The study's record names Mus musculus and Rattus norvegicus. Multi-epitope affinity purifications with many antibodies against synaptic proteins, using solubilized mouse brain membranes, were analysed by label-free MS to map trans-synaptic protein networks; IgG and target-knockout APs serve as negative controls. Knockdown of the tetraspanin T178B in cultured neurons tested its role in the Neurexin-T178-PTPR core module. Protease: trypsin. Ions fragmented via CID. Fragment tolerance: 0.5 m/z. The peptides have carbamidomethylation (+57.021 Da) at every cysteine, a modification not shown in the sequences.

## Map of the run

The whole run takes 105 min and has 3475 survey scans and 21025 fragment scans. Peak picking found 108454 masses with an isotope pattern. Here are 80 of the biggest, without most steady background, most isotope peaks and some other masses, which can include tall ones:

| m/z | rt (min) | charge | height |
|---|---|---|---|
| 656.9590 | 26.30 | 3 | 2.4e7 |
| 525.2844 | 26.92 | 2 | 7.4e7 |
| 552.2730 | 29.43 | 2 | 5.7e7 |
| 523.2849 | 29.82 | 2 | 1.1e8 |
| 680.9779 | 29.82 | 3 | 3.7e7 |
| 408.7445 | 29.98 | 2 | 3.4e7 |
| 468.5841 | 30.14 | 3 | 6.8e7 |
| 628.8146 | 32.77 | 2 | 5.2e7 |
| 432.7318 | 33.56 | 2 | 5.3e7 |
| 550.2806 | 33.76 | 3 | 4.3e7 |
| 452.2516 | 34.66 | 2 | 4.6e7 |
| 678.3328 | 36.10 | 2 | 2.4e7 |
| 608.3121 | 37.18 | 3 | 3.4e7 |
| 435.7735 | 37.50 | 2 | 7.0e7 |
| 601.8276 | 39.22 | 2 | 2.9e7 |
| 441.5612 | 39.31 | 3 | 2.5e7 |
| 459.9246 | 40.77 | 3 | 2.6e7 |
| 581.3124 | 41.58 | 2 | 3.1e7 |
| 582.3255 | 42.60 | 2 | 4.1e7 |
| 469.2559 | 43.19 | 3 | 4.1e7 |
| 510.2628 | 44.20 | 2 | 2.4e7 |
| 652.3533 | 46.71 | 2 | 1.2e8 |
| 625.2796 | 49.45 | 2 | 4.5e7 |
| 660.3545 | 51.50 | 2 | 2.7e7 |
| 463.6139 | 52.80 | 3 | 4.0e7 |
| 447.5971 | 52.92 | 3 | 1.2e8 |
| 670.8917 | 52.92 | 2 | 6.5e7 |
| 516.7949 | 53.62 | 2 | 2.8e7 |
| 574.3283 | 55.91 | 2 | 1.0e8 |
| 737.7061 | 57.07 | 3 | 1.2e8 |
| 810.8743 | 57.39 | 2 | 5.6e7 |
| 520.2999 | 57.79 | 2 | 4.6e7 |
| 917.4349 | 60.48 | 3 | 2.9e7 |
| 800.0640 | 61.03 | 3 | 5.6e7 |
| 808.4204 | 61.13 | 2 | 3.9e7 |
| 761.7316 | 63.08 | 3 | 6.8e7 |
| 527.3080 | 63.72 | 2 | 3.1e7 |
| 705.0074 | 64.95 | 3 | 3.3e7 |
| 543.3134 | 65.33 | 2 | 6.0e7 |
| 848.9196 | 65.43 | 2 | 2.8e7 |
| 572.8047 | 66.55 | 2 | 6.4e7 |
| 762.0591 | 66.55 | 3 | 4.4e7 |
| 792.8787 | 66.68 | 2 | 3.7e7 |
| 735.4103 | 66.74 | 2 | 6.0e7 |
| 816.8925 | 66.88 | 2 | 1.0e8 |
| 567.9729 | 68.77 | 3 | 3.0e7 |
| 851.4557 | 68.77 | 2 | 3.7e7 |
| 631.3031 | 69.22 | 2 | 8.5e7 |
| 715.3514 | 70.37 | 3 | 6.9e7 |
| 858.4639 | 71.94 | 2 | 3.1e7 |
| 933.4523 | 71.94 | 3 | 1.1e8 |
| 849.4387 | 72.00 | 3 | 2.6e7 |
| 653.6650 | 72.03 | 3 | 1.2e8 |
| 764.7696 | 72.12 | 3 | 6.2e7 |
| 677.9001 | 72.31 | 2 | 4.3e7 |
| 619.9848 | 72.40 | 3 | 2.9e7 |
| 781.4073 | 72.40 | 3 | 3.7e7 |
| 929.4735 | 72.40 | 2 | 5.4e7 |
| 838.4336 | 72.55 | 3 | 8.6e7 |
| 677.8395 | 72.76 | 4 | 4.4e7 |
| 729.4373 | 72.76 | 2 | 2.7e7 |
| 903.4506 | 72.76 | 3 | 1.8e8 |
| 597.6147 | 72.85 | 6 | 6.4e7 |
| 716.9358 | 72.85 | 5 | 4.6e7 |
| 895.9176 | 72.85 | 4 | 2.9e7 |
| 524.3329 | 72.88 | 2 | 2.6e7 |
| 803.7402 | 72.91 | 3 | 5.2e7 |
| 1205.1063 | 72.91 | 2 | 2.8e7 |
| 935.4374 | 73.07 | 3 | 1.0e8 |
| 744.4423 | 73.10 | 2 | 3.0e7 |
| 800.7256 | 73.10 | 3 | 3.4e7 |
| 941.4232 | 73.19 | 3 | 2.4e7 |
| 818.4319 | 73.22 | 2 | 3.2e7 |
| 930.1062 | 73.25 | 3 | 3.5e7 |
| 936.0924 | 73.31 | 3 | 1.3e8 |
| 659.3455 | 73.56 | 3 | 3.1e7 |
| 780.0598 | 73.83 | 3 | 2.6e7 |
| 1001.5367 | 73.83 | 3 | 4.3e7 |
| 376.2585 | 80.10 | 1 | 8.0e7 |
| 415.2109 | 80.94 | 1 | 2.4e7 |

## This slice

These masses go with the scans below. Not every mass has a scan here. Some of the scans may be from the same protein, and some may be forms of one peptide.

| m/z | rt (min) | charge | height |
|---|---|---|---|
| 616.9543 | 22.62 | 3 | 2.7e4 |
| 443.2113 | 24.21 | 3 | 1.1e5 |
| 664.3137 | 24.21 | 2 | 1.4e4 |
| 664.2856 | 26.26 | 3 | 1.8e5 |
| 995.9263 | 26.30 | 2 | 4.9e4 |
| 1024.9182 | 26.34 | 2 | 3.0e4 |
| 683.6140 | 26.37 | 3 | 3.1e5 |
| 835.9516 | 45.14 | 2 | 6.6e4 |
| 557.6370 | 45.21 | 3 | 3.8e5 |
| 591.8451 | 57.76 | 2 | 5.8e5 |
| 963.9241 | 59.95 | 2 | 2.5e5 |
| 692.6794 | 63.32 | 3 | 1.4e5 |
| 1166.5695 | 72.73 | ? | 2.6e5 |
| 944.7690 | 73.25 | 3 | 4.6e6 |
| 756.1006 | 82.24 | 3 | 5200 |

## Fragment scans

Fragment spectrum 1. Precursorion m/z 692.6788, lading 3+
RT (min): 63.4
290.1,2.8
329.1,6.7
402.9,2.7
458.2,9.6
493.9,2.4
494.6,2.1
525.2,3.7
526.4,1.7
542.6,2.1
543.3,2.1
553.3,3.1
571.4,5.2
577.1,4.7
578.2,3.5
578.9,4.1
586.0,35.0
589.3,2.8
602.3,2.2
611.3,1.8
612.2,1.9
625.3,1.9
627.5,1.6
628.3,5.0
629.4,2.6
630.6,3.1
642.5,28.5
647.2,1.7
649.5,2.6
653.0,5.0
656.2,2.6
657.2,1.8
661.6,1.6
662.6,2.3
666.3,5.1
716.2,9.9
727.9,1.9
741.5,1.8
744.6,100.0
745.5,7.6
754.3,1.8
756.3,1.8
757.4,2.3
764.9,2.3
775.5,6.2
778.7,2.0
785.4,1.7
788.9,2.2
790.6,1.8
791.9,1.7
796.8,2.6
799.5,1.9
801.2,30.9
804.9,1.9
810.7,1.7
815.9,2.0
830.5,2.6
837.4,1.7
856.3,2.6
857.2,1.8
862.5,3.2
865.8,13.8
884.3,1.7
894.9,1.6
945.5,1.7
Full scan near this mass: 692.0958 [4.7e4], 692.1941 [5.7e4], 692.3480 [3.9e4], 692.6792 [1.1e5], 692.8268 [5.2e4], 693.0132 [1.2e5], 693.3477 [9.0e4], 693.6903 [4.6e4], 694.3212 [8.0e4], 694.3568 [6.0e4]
Suggested sequence: EGCEIGFIPSPVKLENMR, near certain
From: Voltage-dependent L-type calcium channel subunit beta-2 (Cacnb2, Q8CC27, Mus musculus)
Explained peaks: b3-H2O (329.1), b4-H2O (458.2), y10++ (586.0), b5 (589.3), b6-H2O (628.3), b6-H2O isotope (629.4), y11++ (642.5), y12++ (716.2), y13++ (744.6), y14++ (801.2), y15++ (865.8)

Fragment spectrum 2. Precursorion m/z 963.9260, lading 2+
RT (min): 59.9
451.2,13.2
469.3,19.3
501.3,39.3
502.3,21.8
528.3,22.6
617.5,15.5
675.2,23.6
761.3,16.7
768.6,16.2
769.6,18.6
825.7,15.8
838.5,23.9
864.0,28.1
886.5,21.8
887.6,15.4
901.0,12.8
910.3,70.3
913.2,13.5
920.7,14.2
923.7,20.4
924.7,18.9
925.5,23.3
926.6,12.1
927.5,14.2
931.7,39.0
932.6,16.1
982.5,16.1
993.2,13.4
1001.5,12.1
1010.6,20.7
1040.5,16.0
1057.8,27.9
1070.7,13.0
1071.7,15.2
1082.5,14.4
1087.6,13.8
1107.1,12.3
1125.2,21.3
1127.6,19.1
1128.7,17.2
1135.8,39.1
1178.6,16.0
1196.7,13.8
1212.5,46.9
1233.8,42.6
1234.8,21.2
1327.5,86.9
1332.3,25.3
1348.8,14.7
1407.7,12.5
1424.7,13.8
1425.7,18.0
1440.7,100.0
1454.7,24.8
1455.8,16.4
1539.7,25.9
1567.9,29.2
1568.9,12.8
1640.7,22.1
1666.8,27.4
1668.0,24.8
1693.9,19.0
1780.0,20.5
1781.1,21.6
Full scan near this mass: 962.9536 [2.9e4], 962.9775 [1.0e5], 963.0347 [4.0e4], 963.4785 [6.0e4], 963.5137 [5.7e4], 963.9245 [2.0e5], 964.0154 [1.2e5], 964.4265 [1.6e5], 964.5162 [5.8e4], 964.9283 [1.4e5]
Suggested sequence: NTATVLDS(fo)DGSYFMYSK, toss-up or NTATVLDSDGS(fo)YFMYSK, long shot
The fragments leave the site open.
From: Ig-like domain-containing protein (Q9D8L4, Mus musculus), if the peptide is right
Explained peaks (best match): b5-H2O (469.3), y4 (528.3), y5 (675.2), y6 (838.5), y7 (925.5), y7 isotope (926.6), b9-H2O (927.5), y8 (982.5), y10 (1212.5), y11 (1327.5), y12 (1440.7), y13 (1539.7), y14 (1640.7), b15 or y15-H2O (1693.9)

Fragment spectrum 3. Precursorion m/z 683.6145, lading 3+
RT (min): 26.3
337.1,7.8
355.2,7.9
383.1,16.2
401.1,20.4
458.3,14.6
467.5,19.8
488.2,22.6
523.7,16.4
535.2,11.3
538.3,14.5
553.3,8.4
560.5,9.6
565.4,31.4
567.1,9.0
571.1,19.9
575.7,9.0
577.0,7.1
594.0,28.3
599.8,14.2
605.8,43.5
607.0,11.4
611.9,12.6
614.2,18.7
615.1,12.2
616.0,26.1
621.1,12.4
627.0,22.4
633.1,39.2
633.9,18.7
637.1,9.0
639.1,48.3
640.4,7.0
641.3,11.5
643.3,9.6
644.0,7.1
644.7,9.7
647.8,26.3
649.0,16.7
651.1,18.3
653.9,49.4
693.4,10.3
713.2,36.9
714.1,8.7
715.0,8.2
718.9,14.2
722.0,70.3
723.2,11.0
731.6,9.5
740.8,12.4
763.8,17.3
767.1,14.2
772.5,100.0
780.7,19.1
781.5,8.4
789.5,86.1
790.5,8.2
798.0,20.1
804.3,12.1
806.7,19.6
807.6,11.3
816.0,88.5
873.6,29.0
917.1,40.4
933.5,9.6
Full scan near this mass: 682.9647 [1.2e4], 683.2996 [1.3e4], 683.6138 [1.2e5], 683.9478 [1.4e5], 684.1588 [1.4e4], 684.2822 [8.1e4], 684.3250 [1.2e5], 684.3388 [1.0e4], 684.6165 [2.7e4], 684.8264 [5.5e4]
Suggested sequence: ESSDSTNTT(ph)IEDEDAKAR, very likely or ESSDSTNT(ph)TIEDEDAKAR, long shot
The fragments leave the site open.
From: Calcium/calmodulin-dependent protein kinase type II subunit beta (Camk2b, P28652, Mus musculus)
Explained peaks (best match): b4-H2O (401.1), y9++ (523.7), y10-H3PO4++ (565.4), y10++ or b11-H2O++ (614.2), prec-H3PO4+++ (651.1), y12++ (722.0), y13++ (772.5), b15-H3PO4++ (789.5), y7 or b8-H2O (804.3), y14++ (816.0), y15++ (873.6), y16++ (917.1), y8 (933.5)

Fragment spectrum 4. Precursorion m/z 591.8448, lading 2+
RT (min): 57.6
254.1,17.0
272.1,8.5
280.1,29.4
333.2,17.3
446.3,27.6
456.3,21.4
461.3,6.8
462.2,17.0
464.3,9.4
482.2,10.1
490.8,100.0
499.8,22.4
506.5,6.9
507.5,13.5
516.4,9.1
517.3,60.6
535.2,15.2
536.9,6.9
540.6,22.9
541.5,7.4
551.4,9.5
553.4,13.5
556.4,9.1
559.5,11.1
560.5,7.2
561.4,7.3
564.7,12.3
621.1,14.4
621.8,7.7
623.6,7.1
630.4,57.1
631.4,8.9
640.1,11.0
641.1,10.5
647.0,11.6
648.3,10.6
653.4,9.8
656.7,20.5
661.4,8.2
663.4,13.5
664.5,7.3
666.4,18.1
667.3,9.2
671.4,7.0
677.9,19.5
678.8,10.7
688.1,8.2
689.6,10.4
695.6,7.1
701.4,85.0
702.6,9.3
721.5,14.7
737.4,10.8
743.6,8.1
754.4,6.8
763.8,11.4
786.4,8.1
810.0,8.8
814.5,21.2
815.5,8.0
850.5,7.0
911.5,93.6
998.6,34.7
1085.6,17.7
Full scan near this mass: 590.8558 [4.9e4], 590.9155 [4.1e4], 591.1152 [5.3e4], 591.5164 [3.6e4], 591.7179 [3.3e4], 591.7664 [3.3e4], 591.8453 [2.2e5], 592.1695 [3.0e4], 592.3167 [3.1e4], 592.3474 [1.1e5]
Suggested sequence: LPGTLALAPSSR, near certain
From: Uncharacterized protein (Q3U4V6, Mus musculus)
Explained peaks: y4 (446.3), b5-H2O (464.3), b5 (482.2), y5 (517.3), b6 (553.4), y6 (630.4), y6 isotope (631.4), b7 (666.4), b7 isotope (667.3), y7 (701.4), y7 isotope (702.6), b8 (737.4), y8 (814.5), y8 isotope (815.5)

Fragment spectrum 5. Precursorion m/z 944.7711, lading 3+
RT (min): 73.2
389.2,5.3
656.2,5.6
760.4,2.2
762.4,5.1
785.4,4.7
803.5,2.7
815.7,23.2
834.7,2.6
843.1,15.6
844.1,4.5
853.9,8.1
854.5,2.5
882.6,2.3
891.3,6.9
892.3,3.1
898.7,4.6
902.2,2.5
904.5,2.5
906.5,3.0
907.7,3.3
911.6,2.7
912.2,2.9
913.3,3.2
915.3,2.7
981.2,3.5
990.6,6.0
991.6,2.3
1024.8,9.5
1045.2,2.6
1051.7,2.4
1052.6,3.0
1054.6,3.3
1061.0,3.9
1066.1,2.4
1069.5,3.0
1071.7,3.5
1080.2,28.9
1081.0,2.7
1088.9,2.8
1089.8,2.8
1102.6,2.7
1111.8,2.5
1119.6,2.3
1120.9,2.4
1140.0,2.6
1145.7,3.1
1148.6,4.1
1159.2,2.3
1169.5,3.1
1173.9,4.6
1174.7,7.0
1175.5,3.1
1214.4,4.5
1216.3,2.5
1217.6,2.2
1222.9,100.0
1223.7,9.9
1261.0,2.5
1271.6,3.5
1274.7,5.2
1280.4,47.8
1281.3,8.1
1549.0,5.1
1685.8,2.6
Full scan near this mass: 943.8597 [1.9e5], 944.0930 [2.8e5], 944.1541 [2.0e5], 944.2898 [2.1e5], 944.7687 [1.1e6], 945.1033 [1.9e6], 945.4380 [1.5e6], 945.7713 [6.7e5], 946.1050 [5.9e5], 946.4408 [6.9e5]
Suggested sequence: ICDPGLT(fo)SFEPEALGNLVEGMDFHR, likely or ICDPGLTS(fo)FEPEALGNLVEGMDFHR, long shot
The fragments leave the site open.
From: Calcium/calmodulin-dependent protein kinase type II subunit beta (Camk2b, P28652, Mus musculus)
Explained peaks (best match): b3 (389.2), y6 (762.4), b7 (785.4), y22+++ (815.7), y15++ (843.1), y23+++ (853.9), b8-H2O (854.5), y16++ (907.7), y17++ (981.2), y8 (990.6), y8 isotope (991.6), y18++ (1024.8), y19-H2O++ (1080.2), y20++ (1145.7), b10 (1148.6), y10 (1217.6), y22++ (1222.9), y11 (1274.7), y23++ (1280.4)

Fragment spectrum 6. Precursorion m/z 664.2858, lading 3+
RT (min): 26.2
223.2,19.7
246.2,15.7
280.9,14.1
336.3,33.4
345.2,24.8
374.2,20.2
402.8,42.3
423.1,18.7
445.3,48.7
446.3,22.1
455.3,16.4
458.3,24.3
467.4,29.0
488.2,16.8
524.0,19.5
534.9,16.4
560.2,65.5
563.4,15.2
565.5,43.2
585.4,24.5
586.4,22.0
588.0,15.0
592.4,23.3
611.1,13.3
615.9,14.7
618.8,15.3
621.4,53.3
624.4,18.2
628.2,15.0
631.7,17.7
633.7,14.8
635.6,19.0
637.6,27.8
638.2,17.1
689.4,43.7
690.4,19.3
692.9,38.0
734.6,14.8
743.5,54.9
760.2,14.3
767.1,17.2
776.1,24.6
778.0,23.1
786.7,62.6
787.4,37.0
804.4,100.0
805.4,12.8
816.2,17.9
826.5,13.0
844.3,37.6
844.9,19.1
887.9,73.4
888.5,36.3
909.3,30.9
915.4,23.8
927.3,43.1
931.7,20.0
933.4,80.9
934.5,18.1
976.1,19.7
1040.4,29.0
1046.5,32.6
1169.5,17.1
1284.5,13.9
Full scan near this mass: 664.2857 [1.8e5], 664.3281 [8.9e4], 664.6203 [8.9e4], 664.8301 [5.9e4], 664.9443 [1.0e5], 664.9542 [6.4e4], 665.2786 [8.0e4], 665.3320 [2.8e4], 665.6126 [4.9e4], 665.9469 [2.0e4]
Against scan 3, this peptide measures about 57.99 Da lighter. The peaks in common include that scan's y8 and y9++. Moved by the same mass, divided by the ion's charge: that scan's y16++ to 887.9.
Suggested sequence: ESSDSTNTTIEDEDAKAR with a sodium ion in place of a proton (+21.982 Da); the site is not settled, very likely
From: Calcium/calmodulin-dependent protein kinase type II subunit beta (Camk2b, P28652, Mus musculus)
Explained peaks: y4++ (223.2), y2 (246.2), y5++ (280.9), y6++ (345.2), y3 (374.2), y7++ (402.8), b4-H2O (423.1), y4 (445.3), y8++ (467.4), y9++ (524.0), y5 (560.2), y15+++ (563.4), b11-H2O++ (585.4), y16+++ (592.4), b6-H2O (611.1), y17+++ (621.4), y6 (689.4), y6 isotope (690.4), y14-H2O++ (767.1), y14++ (776.1), y7-NH3 (787.4), y7 (804.4), y7 isotope (805.4), b8 (844.3), y16++ (887.9), b17++ (909.3), y8-H2O (915.4), b9-H2O (927.3), y17++ (931.7), y8 (933.4), y8 isotope (934.5), b10-H2O (1040.4), y9 (1046.5), b11-H2O (1169.5), b12-H2O (1284.5)

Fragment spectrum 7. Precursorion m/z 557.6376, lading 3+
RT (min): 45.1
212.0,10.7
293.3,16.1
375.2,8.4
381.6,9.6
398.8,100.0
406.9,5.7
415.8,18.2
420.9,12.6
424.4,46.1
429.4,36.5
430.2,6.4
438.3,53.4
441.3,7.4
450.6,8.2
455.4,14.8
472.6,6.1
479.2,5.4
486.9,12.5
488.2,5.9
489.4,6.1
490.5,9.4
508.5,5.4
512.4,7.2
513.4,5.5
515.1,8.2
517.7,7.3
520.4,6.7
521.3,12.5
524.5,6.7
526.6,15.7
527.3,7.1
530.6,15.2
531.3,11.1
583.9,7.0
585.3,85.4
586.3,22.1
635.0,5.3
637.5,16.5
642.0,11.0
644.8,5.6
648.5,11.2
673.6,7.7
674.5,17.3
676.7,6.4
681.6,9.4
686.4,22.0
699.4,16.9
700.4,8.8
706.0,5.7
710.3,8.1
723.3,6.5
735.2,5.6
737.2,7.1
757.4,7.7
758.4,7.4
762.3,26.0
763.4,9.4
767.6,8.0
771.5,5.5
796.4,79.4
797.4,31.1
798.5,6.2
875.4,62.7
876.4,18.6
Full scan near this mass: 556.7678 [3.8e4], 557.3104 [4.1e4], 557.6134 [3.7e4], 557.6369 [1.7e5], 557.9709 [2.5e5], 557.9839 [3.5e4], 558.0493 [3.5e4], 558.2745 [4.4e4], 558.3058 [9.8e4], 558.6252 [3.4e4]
Suggested sequence: ATHPPSGNLPNPLLSR, near certain
From: Voltage-dependent L-type calcium channel subunit beta-2 (Cacnb2, Q8CC27, Mus musculus)
Explained peaks: y5++ (293.3), y3 (375.2), b8++ (381.6), y7++ (398.8), b9-H2O++ (429.4), b9++ (438.3), y8++ (455.4), b10++ (486.9), y4 (488.2), y9++ (512.4), y5 (585.3), y5 isotope (586.3), y13++ (681.6), y6 (699.4), y6 isotope (700.4), b8 (762.3), b8 isotope (763.4), y7 (796.4), y7 isotope (797.4), b9 (875.4), b9 isotope (876.4)

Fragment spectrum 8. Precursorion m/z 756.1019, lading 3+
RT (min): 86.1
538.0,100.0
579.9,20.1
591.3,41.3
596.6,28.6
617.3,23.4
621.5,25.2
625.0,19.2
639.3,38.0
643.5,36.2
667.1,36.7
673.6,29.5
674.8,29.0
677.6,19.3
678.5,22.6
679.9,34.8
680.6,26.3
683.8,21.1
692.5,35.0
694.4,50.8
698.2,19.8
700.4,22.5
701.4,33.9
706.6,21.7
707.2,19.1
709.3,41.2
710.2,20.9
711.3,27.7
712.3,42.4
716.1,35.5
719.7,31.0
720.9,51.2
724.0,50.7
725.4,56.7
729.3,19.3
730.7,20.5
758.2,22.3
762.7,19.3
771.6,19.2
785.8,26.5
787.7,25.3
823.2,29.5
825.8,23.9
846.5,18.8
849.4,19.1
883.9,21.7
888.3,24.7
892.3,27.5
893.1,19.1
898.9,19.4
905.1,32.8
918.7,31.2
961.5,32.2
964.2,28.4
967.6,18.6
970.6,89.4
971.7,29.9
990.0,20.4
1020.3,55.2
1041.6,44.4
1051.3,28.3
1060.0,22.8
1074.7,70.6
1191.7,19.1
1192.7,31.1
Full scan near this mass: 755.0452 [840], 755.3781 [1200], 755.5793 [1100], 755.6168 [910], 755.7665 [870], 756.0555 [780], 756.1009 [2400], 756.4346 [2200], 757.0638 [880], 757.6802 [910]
Suggested sequence: no confident match

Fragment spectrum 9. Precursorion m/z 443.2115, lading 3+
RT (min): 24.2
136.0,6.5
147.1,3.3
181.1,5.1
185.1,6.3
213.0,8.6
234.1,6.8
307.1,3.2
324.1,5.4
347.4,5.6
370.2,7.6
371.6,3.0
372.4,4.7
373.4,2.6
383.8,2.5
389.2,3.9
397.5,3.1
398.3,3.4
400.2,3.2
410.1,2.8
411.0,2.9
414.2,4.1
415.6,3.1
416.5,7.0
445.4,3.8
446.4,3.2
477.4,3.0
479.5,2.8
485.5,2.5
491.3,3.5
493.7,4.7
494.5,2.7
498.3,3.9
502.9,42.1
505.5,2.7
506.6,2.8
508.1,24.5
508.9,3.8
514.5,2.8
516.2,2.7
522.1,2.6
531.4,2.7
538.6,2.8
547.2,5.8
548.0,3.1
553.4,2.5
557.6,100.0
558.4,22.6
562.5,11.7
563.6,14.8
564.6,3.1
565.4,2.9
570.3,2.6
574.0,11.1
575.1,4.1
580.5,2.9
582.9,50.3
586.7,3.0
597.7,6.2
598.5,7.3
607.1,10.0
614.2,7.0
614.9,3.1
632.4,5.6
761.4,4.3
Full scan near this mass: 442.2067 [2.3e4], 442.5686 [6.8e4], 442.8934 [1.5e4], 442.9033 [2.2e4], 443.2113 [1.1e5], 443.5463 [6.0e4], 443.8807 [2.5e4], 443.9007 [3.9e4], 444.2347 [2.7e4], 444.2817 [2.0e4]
Suggested sequence: YCDKEGEVISK, near certain
From: Voltage-dependent L-type calcium channel subunit beta-2 (Cacnb2, Q8CC27, Mus musculus)
Explained peaks: y1 (147.1), y2 (234.1), b2 (324.1), y3 (347.4), y9++ (502.9), y5-NH3 (558.4), y10-H2O++ (574.0), y10++ (582.9), y6 (632.4), y7 (761.4)

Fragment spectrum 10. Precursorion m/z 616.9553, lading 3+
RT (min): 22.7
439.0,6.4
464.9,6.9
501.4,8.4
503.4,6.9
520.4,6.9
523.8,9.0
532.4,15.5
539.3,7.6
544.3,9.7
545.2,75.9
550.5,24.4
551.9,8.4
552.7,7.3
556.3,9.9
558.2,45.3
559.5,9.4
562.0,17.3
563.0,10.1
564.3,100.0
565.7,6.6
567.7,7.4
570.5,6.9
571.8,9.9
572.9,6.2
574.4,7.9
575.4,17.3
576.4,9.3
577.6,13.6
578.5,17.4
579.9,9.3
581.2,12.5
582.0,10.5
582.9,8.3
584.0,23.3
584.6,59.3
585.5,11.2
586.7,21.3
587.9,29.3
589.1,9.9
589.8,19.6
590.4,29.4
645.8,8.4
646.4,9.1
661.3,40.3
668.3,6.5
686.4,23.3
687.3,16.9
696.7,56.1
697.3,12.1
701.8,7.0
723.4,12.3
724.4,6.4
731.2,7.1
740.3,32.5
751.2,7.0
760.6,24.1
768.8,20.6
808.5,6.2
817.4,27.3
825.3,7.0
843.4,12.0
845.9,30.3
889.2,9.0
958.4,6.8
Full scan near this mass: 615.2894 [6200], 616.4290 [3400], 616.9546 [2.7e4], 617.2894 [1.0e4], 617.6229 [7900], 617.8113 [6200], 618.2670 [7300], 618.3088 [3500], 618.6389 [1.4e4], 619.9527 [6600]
Suggested sequence: GTGPGSATACGTASSARPDK, very likely
From: Microtubule cross-linking factor 2 (Mtcl2, E1U8D0, Mus musculus)
Explained peaks: b13++ (545.2), y18+++ (564.3), y11++ (575.4), y13++ (661.3), y14++ (696.7), y15++ (740.3), y7 or y16-NH3++ (760.6), y17++ (817.4), y18++ (845.9)

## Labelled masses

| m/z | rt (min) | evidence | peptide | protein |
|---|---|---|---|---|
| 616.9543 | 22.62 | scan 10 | GTGPGSATACGTASSARPDK | Mtcl2 |
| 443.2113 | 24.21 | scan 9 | YCDKEGEVISK | Cacnb2 |
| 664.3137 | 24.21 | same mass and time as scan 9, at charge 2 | YCDKEGEVISK | Cacnb2 |
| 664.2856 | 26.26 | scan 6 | ESSDSTNTTIEDEDAKAR with a sodium ion in place of a proton (+21.982 Da) (unlocalised) | Camk2b |
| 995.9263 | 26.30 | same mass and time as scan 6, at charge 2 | ESSDSTNTTIEDEDAKAR with a sodium ion in place of a proton (+21.982 Da) (unlocalised) | Camk2b |
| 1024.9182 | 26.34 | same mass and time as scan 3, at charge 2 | ESSDSTNTT(ph)IEDEDAKAR (site uncertain) | Camk2b |
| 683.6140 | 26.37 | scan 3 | ESSDSTNTT(ph)IEDEDAKAR (site uncertain) | Camk2b |
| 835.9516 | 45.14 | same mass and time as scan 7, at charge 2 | ATHPPSGNLPNPLLSR | Cacnb2 |
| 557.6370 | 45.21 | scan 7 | ATHPPSGNLPNPLLSR | Cacnb2 |
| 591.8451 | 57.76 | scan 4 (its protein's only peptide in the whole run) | LPGTLALAPSSR | Uncharacterized protein (Q3U4V6) (rests on one peptide) |
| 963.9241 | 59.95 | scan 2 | NTATVLDS(fo)DGSYFMYSK (uncertain) | Ig-like domain-containing protein (Q9D8L4), if the peptide is right |
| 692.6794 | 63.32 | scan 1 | EGCEIGFIPSPVKLENMR | Cacnb2 |
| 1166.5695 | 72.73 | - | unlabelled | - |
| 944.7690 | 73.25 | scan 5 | ICDPGLT(fo)SFEPEALGNLVEGMDFHR (site uncertain) | Camk2b |
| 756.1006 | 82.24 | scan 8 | unlabelled | - |

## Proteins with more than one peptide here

- Scans 1, 7 and 9: 3 peptides of Voltage-dependent L-type calcium channel subunit beta-2 (Cacnb2, Q8CC27, Mus musculus). These scans cover residues 162-179, 460-475 and 629-639 of its 655 residues.
- Scans 3, 5 and 6: 2 peptides of Calcium/calmodulin-dependent protein kinase type II subunit beta (Camk2b, P28652, Mus musculus). These scans cover residues 393-410 and 436-460 of its 542 residues.